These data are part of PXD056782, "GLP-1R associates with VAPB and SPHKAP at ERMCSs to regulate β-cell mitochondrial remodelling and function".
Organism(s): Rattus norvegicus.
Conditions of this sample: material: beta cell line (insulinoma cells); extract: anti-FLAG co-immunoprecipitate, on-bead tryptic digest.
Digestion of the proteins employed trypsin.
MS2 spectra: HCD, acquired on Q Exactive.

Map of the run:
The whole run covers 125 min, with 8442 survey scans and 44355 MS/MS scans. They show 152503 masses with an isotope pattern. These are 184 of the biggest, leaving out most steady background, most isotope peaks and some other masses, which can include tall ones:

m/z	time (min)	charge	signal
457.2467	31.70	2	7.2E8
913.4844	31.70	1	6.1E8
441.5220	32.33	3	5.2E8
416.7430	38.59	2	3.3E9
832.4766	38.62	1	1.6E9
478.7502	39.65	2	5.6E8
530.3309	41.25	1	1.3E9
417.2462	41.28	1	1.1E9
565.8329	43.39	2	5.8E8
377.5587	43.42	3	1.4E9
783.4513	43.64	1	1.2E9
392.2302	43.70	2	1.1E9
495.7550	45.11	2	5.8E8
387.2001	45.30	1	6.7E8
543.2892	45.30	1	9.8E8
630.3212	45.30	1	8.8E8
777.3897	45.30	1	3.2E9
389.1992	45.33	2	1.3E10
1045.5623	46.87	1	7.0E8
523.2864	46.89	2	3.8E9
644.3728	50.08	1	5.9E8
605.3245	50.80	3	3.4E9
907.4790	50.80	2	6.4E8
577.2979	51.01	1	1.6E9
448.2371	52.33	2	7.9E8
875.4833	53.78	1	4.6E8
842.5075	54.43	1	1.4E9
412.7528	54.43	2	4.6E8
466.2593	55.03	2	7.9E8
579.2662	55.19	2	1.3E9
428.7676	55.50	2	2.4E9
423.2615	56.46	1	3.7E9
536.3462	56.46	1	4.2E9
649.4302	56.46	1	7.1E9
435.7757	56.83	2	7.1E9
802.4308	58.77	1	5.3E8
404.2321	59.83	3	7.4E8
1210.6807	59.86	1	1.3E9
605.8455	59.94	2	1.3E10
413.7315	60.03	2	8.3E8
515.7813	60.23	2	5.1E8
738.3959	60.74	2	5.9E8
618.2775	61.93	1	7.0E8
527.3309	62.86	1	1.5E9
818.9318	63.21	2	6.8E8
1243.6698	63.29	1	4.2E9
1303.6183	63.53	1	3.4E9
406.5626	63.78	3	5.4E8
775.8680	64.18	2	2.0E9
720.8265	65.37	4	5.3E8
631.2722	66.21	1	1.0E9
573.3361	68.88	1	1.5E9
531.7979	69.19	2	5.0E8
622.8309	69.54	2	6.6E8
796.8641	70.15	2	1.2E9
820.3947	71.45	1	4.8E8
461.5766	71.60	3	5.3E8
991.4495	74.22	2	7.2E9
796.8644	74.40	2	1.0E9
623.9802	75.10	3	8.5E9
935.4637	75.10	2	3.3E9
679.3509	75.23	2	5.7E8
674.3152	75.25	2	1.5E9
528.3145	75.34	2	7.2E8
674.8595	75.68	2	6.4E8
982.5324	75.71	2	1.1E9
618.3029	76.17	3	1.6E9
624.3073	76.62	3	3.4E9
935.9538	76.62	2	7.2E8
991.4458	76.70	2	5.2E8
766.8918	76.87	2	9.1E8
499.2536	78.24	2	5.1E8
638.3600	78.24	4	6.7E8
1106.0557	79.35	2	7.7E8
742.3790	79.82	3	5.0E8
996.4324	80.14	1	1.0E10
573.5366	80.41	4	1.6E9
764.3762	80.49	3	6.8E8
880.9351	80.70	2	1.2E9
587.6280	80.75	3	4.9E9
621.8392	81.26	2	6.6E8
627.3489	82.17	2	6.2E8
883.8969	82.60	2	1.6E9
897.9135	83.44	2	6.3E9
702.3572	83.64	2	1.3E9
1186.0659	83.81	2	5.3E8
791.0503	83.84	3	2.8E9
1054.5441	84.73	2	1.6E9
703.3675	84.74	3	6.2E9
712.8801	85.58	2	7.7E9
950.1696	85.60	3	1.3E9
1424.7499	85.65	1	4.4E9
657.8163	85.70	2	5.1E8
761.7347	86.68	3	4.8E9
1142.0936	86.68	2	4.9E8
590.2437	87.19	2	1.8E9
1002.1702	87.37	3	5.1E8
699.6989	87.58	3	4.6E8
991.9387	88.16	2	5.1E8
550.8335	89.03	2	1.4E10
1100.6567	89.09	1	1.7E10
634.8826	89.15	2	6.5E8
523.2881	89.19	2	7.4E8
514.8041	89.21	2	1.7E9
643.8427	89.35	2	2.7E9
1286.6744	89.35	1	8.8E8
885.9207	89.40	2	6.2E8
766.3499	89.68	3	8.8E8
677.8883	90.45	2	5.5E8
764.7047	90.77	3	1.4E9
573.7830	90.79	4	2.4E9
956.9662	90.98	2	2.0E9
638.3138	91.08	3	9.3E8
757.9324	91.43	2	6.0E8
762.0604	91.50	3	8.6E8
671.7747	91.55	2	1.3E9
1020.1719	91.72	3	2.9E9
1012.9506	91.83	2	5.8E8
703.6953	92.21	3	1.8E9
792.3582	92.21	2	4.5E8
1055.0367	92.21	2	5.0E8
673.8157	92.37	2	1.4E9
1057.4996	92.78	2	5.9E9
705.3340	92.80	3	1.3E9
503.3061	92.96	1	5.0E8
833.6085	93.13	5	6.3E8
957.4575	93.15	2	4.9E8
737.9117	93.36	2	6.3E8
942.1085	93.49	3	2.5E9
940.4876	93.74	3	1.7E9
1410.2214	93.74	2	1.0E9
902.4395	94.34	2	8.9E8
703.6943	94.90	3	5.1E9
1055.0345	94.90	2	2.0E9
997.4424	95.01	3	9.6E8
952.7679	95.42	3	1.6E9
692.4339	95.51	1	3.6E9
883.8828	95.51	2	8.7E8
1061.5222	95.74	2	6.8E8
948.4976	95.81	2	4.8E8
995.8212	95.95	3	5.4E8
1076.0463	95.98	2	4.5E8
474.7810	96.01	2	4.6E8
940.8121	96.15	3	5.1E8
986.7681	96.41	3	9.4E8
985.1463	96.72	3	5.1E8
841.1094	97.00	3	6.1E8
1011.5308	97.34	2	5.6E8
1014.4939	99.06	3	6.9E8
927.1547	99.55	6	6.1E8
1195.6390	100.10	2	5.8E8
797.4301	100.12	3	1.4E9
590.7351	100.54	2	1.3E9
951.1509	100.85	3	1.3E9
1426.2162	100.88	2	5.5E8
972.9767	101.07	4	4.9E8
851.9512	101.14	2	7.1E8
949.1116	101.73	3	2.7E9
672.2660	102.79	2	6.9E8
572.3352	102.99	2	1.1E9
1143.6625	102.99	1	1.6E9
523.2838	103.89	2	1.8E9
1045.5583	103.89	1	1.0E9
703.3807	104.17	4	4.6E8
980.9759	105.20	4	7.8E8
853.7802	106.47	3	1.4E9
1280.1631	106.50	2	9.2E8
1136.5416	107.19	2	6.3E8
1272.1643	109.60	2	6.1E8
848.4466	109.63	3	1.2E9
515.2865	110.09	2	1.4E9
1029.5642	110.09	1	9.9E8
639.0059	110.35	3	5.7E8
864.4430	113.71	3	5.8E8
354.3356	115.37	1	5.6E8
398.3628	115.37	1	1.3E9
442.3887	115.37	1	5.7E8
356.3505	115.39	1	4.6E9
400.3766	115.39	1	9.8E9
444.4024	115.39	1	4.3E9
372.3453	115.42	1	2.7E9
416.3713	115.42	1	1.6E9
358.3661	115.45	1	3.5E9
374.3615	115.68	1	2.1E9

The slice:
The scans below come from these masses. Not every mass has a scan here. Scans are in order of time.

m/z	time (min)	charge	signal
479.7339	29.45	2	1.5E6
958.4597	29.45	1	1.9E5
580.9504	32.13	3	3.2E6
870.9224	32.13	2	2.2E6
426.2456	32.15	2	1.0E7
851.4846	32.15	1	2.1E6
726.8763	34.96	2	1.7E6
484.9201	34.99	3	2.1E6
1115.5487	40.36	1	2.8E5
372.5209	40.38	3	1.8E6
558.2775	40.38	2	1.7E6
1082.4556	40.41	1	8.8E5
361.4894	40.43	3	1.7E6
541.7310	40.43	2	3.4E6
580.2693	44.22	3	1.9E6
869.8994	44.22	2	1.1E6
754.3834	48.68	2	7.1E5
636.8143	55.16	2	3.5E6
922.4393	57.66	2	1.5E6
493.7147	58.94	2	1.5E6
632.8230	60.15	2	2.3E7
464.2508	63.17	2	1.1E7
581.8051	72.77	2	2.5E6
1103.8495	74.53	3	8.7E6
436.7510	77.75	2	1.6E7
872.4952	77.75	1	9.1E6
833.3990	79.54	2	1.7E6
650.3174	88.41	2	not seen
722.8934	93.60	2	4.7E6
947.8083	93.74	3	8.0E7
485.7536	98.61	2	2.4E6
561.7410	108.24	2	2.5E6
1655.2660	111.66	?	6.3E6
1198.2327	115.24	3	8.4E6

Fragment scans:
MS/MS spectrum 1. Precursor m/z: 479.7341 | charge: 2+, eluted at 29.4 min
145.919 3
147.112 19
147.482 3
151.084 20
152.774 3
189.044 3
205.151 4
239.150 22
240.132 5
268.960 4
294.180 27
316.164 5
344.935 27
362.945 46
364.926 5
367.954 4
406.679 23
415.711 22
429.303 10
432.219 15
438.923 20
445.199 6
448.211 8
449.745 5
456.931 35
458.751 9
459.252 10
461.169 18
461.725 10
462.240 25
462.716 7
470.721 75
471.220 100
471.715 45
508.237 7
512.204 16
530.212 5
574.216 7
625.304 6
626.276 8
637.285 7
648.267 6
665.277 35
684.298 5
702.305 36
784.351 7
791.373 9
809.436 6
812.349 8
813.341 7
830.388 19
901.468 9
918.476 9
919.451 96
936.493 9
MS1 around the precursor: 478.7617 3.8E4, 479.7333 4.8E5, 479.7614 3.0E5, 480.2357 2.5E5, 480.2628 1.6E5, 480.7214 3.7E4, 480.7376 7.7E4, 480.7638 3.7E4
Putative peptide: QKQEEFK and a sodium ion in place of a proton (+21.982 Da), position not fixed by the fragments
Reliability: good
Identified fragments: p-NH3^2 471.22, p-H2O^2 470.72, y(5) 702.31, b(5) 665.28, y(2) 294.18, b(6)^2 406.68, b(2)-H2O 239.15, y(1) 147.11, y(6) 830.39, b(6) 812.35, a(6) 784.35, a(5) 637.29, y(3) 445.20, y(5)-H2O 684.30, b(2)-NH3 240.13

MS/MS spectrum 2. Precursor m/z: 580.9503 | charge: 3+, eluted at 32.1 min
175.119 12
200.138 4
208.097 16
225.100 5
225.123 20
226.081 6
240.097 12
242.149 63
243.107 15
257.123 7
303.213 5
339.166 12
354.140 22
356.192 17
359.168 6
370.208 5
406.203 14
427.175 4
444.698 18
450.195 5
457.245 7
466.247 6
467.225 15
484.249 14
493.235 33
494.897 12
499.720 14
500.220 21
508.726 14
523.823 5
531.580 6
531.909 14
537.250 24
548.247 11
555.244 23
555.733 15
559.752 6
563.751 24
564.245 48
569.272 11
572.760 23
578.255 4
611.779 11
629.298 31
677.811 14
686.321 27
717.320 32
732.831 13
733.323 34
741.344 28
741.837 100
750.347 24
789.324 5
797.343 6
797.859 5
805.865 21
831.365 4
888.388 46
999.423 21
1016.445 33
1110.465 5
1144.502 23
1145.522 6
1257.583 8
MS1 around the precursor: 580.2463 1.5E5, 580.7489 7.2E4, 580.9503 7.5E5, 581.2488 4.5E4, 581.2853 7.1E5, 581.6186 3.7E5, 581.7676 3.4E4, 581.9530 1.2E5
Putative peptide: LQQNLQQGNHSSGSSR
Reliability: firm
Identified fragments: y(14)-NH3^2 741.84, b(2) 242.15, y(11)-NH3^2 564.25, y(9) 888.39, y(5) 493.24, y(10) 1016.45, y(7) 717.32, y(12)^2 629.30, y(14)-H2O^2 741.34, y(13)^2 686.32, y(11)-H2O^2 563.75, y(14)^2 750.35, y(11) 1144.50, y(11)^2 572.76, y(15)-NH3^2 805.87, y(10)-NH3 999.42, b(2)-NH3 225.12, y(9)^2 444.70, int. QNL 356.19, int. QN 243.11, b(4)-NH3 467.23, y(13)-NH3^2 677.81, y(10)^2 508.73, y(10)-H2O^2 499.72, y(4) 406.20, b(4) 484.25, y(1) 175.12, y(12) 1257.58, int. QQ 257.12, y(7)^2 359.17, b(3) 370.21, y(8) 831.37

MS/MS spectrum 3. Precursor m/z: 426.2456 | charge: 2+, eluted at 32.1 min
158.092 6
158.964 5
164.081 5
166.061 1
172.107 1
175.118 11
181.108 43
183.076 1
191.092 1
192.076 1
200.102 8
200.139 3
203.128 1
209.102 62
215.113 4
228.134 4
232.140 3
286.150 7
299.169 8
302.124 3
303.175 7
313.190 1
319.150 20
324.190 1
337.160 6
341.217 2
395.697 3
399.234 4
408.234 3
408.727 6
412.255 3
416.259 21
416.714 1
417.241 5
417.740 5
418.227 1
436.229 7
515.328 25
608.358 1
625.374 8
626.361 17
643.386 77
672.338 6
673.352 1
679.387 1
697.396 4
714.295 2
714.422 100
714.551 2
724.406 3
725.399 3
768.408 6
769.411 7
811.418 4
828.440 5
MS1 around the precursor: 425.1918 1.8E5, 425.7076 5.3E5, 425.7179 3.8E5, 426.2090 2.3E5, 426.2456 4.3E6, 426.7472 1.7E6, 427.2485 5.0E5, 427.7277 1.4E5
Putative peptide: HAQVIAGR
Reliability: firm
Identified fragments: y(7) 714.42, y(6) 643.39, b(2) 209.10, a(2) 181.11, y(5) 515.33, y(4) 416.26, b(3)-H2O 319.15, y(6)-NH3 626.36, y(1) 175.12, int. AQV 299.17, int. AQ 200.10, b(4) 436.23, y(3)-NH3 286.15, y(3) 303.18, y(1)-NH3 158.09, b(3) 337.16, p-H2O^2 417.24, y(4)-NH3 399.23, int. QV 228.13, y(2)-NH3 215.11, y(7)-NH3 697.40, a(4) 408.23, y(2) 232.14, int. AQVI 412.26, int. QV-CO 200.14, int. QVI 341.22, int. AQ-CO 172.11, b(2)-H2O 191.09

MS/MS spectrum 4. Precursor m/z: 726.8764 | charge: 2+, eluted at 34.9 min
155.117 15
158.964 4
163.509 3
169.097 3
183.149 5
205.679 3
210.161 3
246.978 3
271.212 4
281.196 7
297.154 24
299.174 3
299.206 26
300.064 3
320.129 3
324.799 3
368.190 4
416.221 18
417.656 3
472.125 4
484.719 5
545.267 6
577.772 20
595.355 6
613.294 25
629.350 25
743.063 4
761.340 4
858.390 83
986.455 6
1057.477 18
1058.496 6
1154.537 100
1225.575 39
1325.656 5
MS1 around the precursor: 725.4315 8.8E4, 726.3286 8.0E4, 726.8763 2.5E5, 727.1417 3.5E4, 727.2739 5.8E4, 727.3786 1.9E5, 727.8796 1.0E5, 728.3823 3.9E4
Putative peptide: KVAPAQPSEEGPSR
Reliability: firm
Identified fragments: y(11) 1154.54, y(8) 858.39, y(12) 1225.58, b(3) 299.21, y(12)^2 613.29, int. PAQ 297.15, y(11)^2 577.77, y(4) 416.22, y(10) 1057.48, b(3)-H2O 281.20, y(9) 986.46, y(5) 545.27, b(6) 595.36, y(9)-H2O^2 484.72, int. APAQ 368.19, y(7) 761.34, a(3) 271.21, int. AP 169.10, b(2)-H2O 210.16

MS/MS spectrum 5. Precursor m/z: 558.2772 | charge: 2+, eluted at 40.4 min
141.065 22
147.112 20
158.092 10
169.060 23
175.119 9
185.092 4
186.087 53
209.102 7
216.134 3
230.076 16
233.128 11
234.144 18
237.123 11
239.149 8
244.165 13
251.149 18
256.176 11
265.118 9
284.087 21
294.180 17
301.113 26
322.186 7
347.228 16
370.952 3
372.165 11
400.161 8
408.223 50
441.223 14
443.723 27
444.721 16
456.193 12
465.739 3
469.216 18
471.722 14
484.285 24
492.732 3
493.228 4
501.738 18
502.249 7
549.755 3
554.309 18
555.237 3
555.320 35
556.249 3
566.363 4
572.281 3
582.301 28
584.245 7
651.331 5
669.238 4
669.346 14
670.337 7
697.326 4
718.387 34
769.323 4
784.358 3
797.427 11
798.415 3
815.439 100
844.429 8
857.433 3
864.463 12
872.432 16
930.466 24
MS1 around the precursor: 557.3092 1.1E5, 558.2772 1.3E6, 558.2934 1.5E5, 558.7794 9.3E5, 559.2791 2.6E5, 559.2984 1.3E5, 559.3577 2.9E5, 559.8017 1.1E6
Putative peptide: ANDPYAHLSK
Reliability: firm
Identified fragments: y(7) 815.44, b(2) 186.09, y(7)^2 408.22, y(5) 555.32, y(6) 718.39, int. PYAHL 582.30, b(3) 301.11, y(8) 930.47, y(4) 484.29, b(2)-NH3 169.06, b(3)-NH3 284.09, y(1) 147.11, int. HL 251.15, y(2) 234.14, int. PYAH 469.22, int. ND 230.08, y(3) 347.23, int. YAH 372.17, y(7)-H2O 797.43, a(2) 158.09, int. AHL 322.19, int. AH 209.10, b(7) 769.32, y(2)-H2O 216.13, y(8)^2 465.74, y(7)-NH3 798.42

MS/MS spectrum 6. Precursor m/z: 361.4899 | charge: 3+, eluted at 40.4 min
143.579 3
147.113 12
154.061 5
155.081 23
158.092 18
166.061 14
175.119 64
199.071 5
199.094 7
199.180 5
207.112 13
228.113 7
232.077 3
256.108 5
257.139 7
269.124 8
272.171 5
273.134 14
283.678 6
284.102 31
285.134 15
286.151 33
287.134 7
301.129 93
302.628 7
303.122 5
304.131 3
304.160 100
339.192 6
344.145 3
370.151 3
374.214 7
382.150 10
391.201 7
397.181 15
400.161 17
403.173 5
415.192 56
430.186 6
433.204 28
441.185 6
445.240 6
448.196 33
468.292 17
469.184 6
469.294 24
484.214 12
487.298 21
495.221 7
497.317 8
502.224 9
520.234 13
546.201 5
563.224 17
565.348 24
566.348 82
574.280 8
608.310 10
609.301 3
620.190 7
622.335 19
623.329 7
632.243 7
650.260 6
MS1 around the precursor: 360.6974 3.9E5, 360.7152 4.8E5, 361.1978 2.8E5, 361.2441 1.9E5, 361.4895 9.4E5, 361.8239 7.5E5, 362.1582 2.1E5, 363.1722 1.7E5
Putative peptide: YHFDSEER
Reliability: firm
Identified fragments: y(2) 304.16, b(2) 301.13, y(1) 175.12, y(3)-H2O 415.19, y(2)-H2O 286.15, b(3) 448.20, y(3) 433.20, y(1)-NH3 158.09, int. HFD 400.16, b(4) 563.22, int. HF 285.13, a(2) 273.13, y(4) 520.23, y(4)-H2O 502.22, y(2)-NH3 287.13, b(5)-H2O 632.24, int. HF-CO 257.14, b(5) 650.26, b(3)-H2O 430.19, y(2)-H2O^2 143.58

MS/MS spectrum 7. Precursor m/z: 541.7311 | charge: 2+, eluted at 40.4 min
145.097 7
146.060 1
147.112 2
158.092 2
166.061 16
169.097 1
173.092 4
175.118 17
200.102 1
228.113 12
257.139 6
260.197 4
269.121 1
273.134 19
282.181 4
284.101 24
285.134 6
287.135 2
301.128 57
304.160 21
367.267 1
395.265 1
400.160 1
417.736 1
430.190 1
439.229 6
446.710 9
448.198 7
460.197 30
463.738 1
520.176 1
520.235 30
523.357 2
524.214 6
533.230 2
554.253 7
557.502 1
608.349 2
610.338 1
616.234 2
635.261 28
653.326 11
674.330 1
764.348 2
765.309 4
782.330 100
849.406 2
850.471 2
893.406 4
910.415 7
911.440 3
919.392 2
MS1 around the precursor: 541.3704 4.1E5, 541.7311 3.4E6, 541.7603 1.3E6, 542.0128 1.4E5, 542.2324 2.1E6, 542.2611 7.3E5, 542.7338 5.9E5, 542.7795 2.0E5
Same neutral mass as scan 6, in a different charge state and at about the same time. Recurring here: that scan's b(2), b(3), y(1), y(2) and y(4).
Putative peptide: YHFDSEER
Reliability: firm
Identified fragments: y(6) 782.33, b(2) 301.13, y(4) 520.24, y(7)^2 460.20, y(5) 635.26, y(2) 304.16, a(2) 273.13, y(1) 175.12, b(3) 448.20, int. HF-CO 257.14, int. HF 285.13, y(6)-NH3 765.31, y(1)-NH3 158.09, y(7) 919.39, y(2)-NH3 287.14, int. HFD 400.16, b(3)-H2O 430.19

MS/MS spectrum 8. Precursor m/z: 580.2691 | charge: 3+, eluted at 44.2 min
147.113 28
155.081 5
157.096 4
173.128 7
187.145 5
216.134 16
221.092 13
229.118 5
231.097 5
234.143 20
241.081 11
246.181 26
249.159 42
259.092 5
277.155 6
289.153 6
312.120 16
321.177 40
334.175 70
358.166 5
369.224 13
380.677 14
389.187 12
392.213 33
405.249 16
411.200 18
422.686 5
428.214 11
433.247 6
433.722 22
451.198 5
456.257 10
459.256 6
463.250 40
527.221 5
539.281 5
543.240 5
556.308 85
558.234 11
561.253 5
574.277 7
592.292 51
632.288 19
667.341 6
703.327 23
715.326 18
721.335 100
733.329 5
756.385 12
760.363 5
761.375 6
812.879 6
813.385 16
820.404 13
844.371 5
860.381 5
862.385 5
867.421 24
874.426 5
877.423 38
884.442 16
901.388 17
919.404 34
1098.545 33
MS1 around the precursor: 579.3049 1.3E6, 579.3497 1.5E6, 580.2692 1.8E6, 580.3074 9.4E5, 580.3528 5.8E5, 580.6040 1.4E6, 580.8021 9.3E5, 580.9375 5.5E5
Putative peptide: SKTDEATEGVEEAASSK
Reliability: firm
Identified fragments: y(7) 721.34, y(6) 592.29, y(3) 321.18, y(5) 463.25, y(9) 877.42, b(9) 919.40, y(4) 392.21, y(1) 147.11, y(7)-H2O 703.33, y(2) 234.14, b(6) 632.29, b(7)-H2O 715.33, b(9)-H2O 901.39, b(2) 216.13, y(8) 820.40, int. EE-H2O 241.08, b(9)-H2O^2 451.20, b(5) 561.25, b(7)-H2O^2 358.17, int. TE 231.10, b(8)-H2O^2 422.69, int. EE 259.09, int. VE 229.12, b(7) 733.33, b(8)-H2O 844.37, b(5)-H2O 543.24, b(8) 862.39, int. GV 157.10
Another precursor seems to contribute: YIQAEPPTNK, 2+, precursor 580.80. Ions: b(2) 277.16, y(4) 459.26, y(5) 556.31, y(7) 756.39, y(8) 884.44

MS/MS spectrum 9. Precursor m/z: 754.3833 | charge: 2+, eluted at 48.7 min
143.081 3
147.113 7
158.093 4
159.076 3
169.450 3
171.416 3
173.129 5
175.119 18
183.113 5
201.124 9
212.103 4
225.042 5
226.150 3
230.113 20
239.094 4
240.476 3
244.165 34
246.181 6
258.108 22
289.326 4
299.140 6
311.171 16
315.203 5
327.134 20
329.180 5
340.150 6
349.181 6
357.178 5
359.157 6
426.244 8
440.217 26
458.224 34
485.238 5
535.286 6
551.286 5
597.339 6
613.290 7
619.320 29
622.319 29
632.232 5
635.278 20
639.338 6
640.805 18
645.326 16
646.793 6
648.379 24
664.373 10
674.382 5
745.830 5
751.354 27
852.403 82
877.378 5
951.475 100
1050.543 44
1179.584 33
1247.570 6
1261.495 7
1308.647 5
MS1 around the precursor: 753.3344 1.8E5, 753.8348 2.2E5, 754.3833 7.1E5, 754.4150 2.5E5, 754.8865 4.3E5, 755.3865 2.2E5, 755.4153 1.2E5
Putative peptide: VTQEVVTESSVSSR
Reliability: firm
Identified fragments: y(9) 951.48, y(8) 852.40, y(10) 1050.54, b(4) 458.22, y(11) 1179.58, y(6) 622.32, y(7) 751.35, b(4)-H2O 440.22, int. QE 258.11, int. TQ 230.11, y(1) 175.12, b(3)-H2O 311.17, y(12)-H2O^2 645.33, b(2) 201.12, y(3) 349.18, y(5) 535.29, int. TQE 359.16, b(6)-NH3 639.34, b(3) 329.18, int. QEV 357.18, a(2) 173.13, b(2)-H2O 183.11, int. TQ-H2O 212.10, y(1)-NH3 158.09

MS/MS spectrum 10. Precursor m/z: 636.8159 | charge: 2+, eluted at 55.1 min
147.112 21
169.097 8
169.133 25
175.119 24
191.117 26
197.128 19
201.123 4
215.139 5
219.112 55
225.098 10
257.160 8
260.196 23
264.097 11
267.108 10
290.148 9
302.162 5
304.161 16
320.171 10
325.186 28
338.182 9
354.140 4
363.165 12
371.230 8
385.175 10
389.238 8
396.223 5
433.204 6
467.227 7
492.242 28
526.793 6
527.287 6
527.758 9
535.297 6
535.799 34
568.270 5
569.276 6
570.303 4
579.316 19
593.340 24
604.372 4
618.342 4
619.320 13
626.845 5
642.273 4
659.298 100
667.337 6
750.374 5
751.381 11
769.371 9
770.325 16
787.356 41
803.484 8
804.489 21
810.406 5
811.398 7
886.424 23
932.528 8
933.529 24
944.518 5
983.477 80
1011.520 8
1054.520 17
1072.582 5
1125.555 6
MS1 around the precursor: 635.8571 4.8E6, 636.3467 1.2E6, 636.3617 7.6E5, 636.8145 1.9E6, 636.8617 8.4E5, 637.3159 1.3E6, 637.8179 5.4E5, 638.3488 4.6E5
Putative peptide: FAAPVQPEEER
Reliability: firm
Identified fragments: y(5) 659.30, y(8) 983.48, b(2) 219.11, y(6) 787.36, int. PVQ 325.19, y(8)^2 492.24, a(2) 191.12, int. PV-CO 169.13, y(1) 175.12, y(7) 886.42, int. PV 197.13, y(9) 1054.52, y(6)-NH3 770.33, y(2) 304.16, y(6)-H2O^2 385.18, y(9)^2 527.76, b(3) 290.15, int. AP 169.10, y(10) 1125.56, y(3) 433.20, int. APVQ 396.22, y(5)-NH3 642.27
Another precursor seems to contribute: LSHETVTIELK, 2+, precursor 635.36. Ions: y(1) 147.11, b(2) 201.12, y(2) 260.20, b(3) 338.18, y(3) 389.24, b(4) 467.23, b(5) 568.27, b(6) 667.34, y(7) 803.48, y(8) 932.53

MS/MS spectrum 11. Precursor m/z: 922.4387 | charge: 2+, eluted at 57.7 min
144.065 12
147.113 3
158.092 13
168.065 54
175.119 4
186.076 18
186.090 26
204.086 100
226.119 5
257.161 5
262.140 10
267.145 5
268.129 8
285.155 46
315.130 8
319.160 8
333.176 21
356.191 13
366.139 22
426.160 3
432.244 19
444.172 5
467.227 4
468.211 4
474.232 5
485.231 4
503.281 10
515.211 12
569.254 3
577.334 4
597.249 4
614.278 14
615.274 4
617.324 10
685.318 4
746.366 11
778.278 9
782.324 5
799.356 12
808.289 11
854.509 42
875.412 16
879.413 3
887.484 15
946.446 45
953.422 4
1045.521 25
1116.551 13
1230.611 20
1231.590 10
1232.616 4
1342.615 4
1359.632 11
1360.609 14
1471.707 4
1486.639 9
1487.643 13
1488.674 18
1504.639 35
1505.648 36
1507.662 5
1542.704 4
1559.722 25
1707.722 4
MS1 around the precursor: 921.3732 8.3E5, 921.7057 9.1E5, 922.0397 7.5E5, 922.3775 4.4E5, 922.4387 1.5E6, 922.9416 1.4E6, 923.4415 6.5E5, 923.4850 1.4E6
Putative peptide: NAVAEENAVAEENAVADK
Reliability: firm
Identified fragments: b(3) 285.16, y(9) 946.45, b(2) 186.09, y(15) 1559.72, y(10) 1045.52, y(3) 333.18, y(12) 1230.61, y(4) 432.24, y(14) 1488.67, y(8) 875.41, b(6) 614.28, y(11) 1116.55, b(4) 356.19, a(2) 158.09, b(8) 799.36, y(13) 1359.63, y(7) 746.37, y(5) 503.28, y(6) 617.32, y(2) 262.14, b(3)-NH3 268.13, int. ENA 315.13, int. AEEN 444.17, b(8)-NH3 782.32, b(3)-H2O 267.15, a(3) 257.16, b(6)-NH3 597.25, b(5)-NH3 468.21, b(5)-H2O 467.23, b(5) 485.23, y(13)-NH3 1342.62, y(15)-NH3 1542.70, y(1) 147.11

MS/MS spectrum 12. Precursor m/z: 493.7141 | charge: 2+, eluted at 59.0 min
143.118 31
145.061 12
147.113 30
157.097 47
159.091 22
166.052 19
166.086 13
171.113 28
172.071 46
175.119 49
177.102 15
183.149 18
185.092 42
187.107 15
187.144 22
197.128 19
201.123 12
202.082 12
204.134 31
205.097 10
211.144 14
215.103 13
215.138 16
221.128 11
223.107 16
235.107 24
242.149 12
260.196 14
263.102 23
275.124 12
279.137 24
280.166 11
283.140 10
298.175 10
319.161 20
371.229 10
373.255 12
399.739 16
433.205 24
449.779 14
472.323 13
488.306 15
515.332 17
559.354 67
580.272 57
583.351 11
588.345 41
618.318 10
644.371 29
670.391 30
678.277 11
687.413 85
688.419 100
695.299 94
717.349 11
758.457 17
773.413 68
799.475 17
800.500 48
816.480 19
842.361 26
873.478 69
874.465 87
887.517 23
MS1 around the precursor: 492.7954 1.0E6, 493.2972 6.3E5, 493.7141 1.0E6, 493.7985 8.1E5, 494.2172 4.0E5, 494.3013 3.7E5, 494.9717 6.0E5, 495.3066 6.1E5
Putative peptide: SGFDFNDGK
Reliability: firm
Identified fragments: y(6) 695.30, y(5) 580.27, y(2) 204.13, y(1) 147.11, y(7) 842.36, y(4) 433.21, y(3) 319.16, y(2)-NH3 187.11, b(2) 145.06, y(6)-NH3 678.28

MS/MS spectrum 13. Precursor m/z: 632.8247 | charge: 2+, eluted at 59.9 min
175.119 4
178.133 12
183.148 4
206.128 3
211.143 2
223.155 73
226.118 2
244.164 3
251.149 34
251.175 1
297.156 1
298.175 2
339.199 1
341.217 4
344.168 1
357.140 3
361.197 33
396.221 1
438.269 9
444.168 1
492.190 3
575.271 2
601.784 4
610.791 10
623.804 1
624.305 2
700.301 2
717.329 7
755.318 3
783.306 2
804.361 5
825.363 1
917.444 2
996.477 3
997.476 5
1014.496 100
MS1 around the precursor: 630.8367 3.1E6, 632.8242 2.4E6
Putative peptide: HIPLSPGSDWR
Reliability: firm
Identified fragments: y(9) 1014.50, a(2) 223.16, b(2) 251.15, y(2) 361.20, y(6) 717.33, y(9)-NH3 997.48, y(7) 804.36, y(1) 175.12, int. IP-CO 183.15, int. PGSD 357.14, y(9)-H2O 996.48, int. PLS 298.18, y(8) 917.44, y(6)-NH3 700.30, p-NH3^2 624.31, int. IP 211.14, y(2)-NH3 344.17

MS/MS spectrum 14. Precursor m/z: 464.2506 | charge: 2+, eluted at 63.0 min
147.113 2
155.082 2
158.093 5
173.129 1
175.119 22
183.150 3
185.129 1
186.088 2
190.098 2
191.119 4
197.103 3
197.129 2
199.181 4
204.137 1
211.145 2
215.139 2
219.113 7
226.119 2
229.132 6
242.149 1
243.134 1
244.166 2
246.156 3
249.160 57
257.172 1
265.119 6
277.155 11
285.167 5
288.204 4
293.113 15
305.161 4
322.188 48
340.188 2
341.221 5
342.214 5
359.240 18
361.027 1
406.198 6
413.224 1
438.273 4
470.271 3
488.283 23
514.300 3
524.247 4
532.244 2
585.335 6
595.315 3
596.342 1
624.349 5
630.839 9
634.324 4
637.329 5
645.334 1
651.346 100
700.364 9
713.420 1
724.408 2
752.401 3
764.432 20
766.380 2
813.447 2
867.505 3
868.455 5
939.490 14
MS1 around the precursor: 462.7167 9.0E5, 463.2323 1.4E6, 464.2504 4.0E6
Putative peptide: YLYEIAR
Reliability: firm
Identified fragments: y(5) 651.35, a(2) 249.16, y(4) 488.28, y(1) 175.12, y(6) 764.43, y(3) 359.24, int. YE 293.11, b(2) 277.16, y(2)-NH3 229.13, int. YE-CO 265.12, int. LYE 406.20, y(1)-NH3 158.09, y(3)-NH3 342.21, y(5)-NH3 634.32, y(4)-H2O 470.27, y(2) 246.16, int. EI-CO 215.14, int. EI 243.13, int. IA 185.13

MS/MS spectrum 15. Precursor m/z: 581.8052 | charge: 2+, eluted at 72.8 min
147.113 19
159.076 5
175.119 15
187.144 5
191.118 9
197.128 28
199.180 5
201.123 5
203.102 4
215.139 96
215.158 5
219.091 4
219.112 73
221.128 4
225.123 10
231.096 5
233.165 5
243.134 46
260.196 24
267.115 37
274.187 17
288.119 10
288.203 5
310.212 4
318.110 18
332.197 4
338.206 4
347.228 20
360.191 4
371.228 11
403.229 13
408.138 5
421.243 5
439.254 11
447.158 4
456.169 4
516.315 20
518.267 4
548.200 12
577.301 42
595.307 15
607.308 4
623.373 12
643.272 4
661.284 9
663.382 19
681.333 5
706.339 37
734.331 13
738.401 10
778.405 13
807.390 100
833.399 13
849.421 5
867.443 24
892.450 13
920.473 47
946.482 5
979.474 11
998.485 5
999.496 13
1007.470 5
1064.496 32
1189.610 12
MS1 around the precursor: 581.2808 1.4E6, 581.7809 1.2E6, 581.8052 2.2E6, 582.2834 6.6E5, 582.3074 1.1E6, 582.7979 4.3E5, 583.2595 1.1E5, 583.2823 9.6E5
Putative peptide: ELITEGMEIK
Reliability: firm
Identified fragments: y(7) 807.39, a(2) 215.14, y(8) 920.47, b(2) 243.13, y(5) 577.30, y(6) 706.34, y(2) 260.20, y(1) 147.11, int. EGM 318.11, b(4)-H2O 439.25, y(3)-H2O 371.23, int. TEG 288.12, b(2)-H2O 225.12, int. TE 231.10, b(9)-H2O 998.49, b(3)-H2O 338.21, int. TE-CO 203.10

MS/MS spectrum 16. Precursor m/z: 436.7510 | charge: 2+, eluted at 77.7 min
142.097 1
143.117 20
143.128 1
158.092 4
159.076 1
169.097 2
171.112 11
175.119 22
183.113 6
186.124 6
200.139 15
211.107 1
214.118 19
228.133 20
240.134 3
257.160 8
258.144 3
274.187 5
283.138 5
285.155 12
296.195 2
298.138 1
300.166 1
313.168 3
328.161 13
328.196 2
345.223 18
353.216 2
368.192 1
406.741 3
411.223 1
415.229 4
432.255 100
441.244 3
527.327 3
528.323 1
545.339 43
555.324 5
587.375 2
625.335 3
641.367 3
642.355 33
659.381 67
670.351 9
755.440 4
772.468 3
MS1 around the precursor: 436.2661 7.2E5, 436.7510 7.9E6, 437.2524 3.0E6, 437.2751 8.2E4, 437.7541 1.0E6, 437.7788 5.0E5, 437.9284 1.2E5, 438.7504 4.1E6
Putative peptide: (carb)-GLNISAVR
Reliability: good
Identified fragments: y(4) 432.26, y(6) 659.38, y(5) 545.34, y(6)-NH3 642.36, y(1) 175.12, int. AV-CO 143.12, int. LN 228.13, b(2) 214.12, y(3) 345.22, int. LN-CO 200.14, b(3) 328.16, int. AV 171.11, y(2)-NH3 257.16, a(2) 186.12, y(2) 274.19, y(4)-NH3 415.23, y(7)-NH3 755.44, y(1)-NH3 158.09, int. SAV 258.14, y(7) 772.47, y(6)-H2O 641.37, int. SAV-H2O 240.13, y(5)-H2O 527.33, b(4) 441.24, y(3)-NH3 328.20, a(3) 300.17, int. SA 159.08

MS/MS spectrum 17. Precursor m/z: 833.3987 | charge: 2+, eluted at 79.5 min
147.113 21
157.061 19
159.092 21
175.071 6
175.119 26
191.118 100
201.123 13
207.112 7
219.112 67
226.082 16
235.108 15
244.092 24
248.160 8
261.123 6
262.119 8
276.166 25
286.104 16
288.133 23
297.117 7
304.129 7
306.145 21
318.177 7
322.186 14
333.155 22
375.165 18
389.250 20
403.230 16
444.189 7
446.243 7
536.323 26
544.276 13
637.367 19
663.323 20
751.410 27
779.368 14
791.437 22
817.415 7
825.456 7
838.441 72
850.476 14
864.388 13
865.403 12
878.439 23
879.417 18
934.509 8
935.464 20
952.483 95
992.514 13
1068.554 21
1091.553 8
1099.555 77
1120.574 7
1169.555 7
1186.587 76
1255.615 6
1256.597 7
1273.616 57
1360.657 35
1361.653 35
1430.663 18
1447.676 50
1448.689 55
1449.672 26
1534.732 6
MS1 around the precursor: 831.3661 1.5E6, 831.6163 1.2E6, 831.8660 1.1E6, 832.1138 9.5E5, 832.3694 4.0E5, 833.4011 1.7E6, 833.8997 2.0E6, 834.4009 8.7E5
Putative peptide: AFSSSSFNSNTFLTR
Reliability: firm
Identified fragments: a(2) 191.12, y(8) 952.48, y(9) 1099.56, y(10) 1186.59, y(7) 838.44, b(2) 219.11, y(11) 1273.62, y(13)+i 1448.69, y(13) 1447.68, y(12)+i 1361.65, y(12) 1360.66, y(6) 751.41, y(4) 536.32, y(1) 175.12, y(2) 276.17, b(3)-H2O 288.13, b(3) 306.15, y(8)-NH3 935.46, y(3) 389.25, int. SS-H2O 157.06, y(5) 637.37, y(13)-NH3 1430.66, b(4)-H2O 375.17, int. FS 235.11, int. FN 262.12, y(11)-NH3 1256.60, y(10)-NH3 1169.56, int. FS-CO 207.11, y(11)-H2O 1255.62, int. SS 175.07

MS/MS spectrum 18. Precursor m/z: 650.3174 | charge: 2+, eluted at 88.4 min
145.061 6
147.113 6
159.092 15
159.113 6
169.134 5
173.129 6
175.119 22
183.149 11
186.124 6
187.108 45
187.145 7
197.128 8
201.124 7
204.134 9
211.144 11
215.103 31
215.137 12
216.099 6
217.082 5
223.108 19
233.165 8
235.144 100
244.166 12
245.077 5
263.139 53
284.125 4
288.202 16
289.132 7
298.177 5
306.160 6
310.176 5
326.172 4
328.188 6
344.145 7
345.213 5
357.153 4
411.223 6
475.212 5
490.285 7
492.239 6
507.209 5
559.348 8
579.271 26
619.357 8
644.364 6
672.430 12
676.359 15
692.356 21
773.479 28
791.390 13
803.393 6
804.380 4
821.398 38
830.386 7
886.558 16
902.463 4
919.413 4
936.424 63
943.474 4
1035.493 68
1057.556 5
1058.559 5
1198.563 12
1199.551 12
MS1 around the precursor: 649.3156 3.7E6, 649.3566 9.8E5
Putative peptide: VYVDEISWMR as its M+2 isotope
Reliability: firm
Identified fragments: a(2) 235.14, y(8) 1035.49, y(7) 936.42, b(2) 263.14, int. VD-CO 187.11, y(6) 821.40, int. VD 215.10, y(4) 579.27, y(1) 175.12, y(5) 692.36, immonium W 159.09, y(9) 1198.56, y(2)-NH3 289.13, int. IS 201.12, int. VDE 344.15, y(6)-H2O 803.39, y(3) 492.24, int. IS-CO 173.13, y(2) 306.16, y(3)-NH3 475.21, int. DE-CO 217.08, int. DE 245.08, int. YVDE 507.21

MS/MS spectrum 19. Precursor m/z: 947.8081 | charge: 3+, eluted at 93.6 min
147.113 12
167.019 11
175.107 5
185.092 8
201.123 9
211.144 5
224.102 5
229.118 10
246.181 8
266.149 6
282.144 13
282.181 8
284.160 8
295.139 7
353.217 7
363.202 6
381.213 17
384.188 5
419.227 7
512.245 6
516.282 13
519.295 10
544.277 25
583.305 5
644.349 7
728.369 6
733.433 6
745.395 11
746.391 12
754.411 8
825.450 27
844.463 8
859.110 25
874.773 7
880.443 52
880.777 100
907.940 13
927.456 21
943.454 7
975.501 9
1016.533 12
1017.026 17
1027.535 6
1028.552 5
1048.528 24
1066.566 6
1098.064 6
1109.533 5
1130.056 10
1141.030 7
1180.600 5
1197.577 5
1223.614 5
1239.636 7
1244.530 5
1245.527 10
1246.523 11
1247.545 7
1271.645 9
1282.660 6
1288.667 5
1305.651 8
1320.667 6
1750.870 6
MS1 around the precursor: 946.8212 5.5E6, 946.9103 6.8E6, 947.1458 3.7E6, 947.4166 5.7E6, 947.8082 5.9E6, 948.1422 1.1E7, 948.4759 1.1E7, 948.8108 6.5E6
Putative peptide: TTTAPSVYPLVPGCSDTSGSSVTLGCLVK as its M+1 isotope
Reliability: tentative
Identified fragments: y(1) 147.11, y(5) 519.30, y(2) 246.18, b(2)-H2O 185.09, y(7) 733.43, a(2) 175.11

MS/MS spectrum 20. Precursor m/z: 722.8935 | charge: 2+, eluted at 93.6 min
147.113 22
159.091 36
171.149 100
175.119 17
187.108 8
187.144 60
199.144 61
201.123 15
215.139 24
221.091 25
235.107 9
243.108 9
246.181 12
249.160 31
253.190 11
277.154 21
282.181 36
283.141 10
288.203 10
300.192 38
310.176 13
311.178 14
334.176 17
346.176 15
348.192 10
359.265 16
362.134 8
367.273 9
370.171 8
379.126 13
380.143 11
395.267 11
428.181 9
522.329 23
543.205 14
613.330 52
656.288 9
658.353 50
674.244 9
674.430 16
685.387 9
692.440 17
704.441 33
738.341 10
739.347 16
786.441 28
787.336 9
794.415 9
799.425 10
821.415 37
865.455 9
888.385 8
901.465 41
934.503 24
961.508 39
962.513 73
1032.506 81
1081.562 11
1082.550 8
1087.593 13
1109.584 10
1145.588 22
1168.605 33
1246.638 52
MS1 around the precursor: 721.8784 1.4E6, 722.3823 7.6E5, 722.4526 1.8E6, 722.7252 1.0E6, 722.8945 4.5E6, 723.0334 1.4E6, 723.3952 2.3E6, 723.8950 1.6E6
Putative peptide: VVTLMDTYYLVK
Reliability: firm
Identified fragments: a(2) 171.15, y(8) 1032.51, b(2) 199.14, y(10) 1246.64, y(7) 901.47, b(3) 300.19, b(3)-H2O 282.18, y(6) 786.44, y(4) 522.33, y(9) 1145.59, y(1) 147.11, y(3) 359.27, int. TLM 346.18, int. DTYY 543.21, y(2) 246.18, int. DTY 380.14, b(4)-H2O 395.27, int. TYY 428.18, y(5) 685.39, int. DTY-H2O 362.13

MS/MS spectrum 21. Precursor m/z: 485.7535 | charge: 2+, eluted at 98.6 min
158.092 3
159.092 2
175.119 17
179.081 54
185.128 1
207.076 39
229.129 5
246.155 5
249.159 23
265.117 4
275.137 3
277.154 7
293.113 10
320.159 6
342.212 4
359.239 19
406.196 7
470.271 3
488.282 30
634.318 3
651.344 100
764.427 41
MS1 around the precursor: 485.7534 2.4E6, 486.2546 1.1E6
Compared with scan 14, the neutral mass is about 43.01 Da heavier. The peaks in common include scan 14's y(1), y(2), y(3), y(4), y(5) and y(6). Shifted by that mass: scan 14's b(2) to 320.16.
Putative peptide: (carb)-YLYEIAR
Reliability: good
Identified fragments: y(5) 651.34, a(1) 179.08, y(6) 764.43, b(1) 207.08, y(4) 488.28, int. LY-CO 249.16, y(3) 359.24, y(1) 175.12, int. YE 293.11, int. LYE 406.20, int. LY 277.15, b(2) 320.16, y(2) 246.16, y(2)-NH3 229.13, int. YE-CO 265.12, y(3)-NH3 342.21, y(4)-H2O 470.27, y(5)-NH3 634.32, y(1)-NH3 158.09, int. IA 185.13

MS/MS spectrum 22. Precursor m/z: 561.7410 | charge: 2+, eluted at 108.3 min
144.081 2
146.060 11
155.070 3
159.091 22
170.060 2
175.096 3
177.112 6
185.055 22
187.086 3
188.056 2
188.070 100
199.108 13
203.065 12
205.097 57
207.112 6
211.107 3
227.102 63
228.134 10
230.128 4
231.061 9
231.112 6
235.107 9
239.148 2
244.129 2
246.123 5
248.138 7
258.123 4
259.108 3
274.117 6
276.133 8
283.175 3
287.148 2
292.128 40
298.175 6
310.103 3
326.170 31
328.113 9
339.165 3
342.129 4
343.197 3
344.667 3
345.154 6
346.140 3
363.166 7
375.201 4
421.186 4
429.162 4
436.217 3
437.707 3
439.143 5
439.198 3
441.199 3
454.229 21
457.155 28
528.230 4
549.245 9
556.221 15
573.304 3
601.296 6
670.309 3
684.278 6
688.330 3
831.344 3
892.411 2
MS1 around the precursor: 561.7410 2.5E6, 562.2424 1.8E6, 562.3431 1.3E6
Putative peptide: DDPEVQFSW
Reliability: firm
Identified fragments: y(1) 205.10, y(2) 292.13, int. PEV 326.17, b(4) 457.16, immonium W 159.09, int. PEVQ 454.23, b(5) 556.22, a(2) 203.07, b(2) 231.06, b(3) 328.11, y(4)-H2O 549.25, int. QFS 363.17, int. PEVQF 601.30, b(6) 684.28, int. QFS-H2O 345.15, y(2)-H2O 274.12, b(4)-H2O 439.14, int. VQF 375.20, int. DPE 342.13, a(4) 429.16, y(3)-H2O 421.19, a(5) 528.23, y(3) 439.20, int. DPEV 441.20, int. PEVQFS 688.33, b(3)-H2O 310.10, b(7) 831.34, y(1)-H2O 187.09, y(7) 892.41

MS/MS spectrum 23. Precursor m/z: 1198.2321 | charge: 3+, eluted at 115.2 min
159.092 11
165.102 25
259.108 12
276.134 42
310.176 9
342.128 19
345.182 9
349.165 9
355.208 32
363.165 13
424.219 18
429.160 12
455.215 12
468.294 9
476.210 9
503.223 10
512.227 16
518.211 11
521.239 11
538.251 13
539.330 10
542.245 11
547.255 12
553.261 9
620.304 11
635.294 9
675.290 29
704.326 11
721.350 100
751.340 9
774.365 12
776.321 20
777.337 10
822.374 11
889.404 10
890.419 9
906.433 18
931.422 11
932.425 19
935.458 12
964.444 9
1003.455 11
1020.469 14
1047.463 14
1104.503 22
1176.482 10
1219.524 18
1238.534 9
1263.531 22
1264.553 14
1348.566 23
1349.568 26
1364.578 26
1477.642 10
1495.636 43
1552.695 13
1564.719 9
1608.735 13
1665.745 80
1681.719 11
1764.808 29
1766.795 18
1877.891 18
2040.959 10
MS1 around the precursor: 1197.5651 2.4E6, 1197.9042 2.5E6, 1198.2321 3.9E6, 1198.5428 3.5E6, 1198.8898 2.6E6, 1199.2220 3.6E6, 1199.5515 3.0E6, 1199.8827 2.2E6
Putative peptide: SKATLTVDKPSSTAYM(ox)Q(deam)LSSLTSEDSAVYYCAR as its M+2 isotope
Reliability: tentative
Also possible: SKATLTVDKPSSTAYM(ox)QLSSLTSEDSAVYYCAR as its M+3 isotope (speculative)
Deamidation and a 13C precursor both add about 1 Da.
Identified fragments for the leading candidate: y(16) 1764.81, y(5) 675.29, y(12) 1364.58, y(11) 1263.53, y(8) 932.43, y(4) 512.23, y(9) 1047.46, y(6) 774.37, y(13) 1477.64, y(10) 1176.48, y(3) 349.17

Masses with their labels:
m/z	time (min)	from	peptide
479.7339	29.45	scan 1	QKQEEFK + a sodium ion in place of a proton (+21.982 Da) (site open)
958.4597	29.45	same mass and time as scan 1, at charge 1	QKQEEFK + a sodium ion in place of a proton (+21.982 Da) (site open)
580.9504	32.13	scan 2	LQQNLQQGNHSSGSSR
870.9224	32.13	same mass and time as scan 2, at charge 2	LQQNLQQGNHSSGSSR
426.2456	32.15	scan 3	HAQVIAGR
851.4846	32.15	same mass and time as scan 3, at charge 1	HAQVIAGR
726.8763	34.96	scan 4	KVAPAQPSEEGPSR
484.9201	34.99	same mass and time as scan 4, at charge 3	KVAPAQPSEEGPSR
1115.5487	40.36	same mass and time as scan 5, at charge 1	ANDPYAHLSK
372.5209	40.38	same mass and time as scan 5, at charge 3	ANDPYAHLSK
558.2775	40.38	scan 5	ANDPYAHLSK
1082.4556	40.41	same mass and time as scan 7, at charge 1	YHFDSEER
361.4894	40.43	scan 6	YHFDSEER
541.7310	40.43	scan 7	YHFDSEER
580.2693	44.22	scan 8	SKTDEATEGVEEAASSK
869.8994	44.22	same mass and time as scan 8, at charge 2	SKTDEATEGVEEAASSK
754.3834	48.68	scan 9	VTQEVVTESSVSSR
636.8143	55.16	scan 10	FAAPVQPEEER
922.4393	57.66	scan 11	NAVAEENAVAEENAVADK
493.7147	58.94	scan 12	SGFDFNDGK
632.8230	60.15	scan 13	HIPLSPGSDWR
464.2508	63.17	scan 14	YLYEIAR
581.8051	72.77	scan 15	ELITEGMEIK
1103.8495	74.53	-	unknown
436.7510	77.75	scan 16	(carb)-GLNISAVR
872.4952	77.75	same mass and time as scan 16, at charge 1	(carb)-GLNISAVR
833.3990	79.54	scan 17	AFSSSSFNSNTFLTR
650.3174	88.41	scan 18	VYVDEISWMR as its M+2 isotope
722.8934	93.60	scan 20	VVTLMDTYYLVK
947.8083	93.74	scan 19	TTTAPSVYPLVPGCSDTSGSSVTLGCLVK as its M+1 isotope (uncertain)
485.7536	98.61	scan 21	(carb)-YLYEIAR
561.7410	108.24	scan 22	DDPEVQFSW
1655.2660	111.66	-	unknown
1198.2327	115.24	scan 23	SKATLTVDKPSSTAYM(ox)Q(deam)LSSLTSEDSAVYYCAR as its M+2 isotope (uncertain)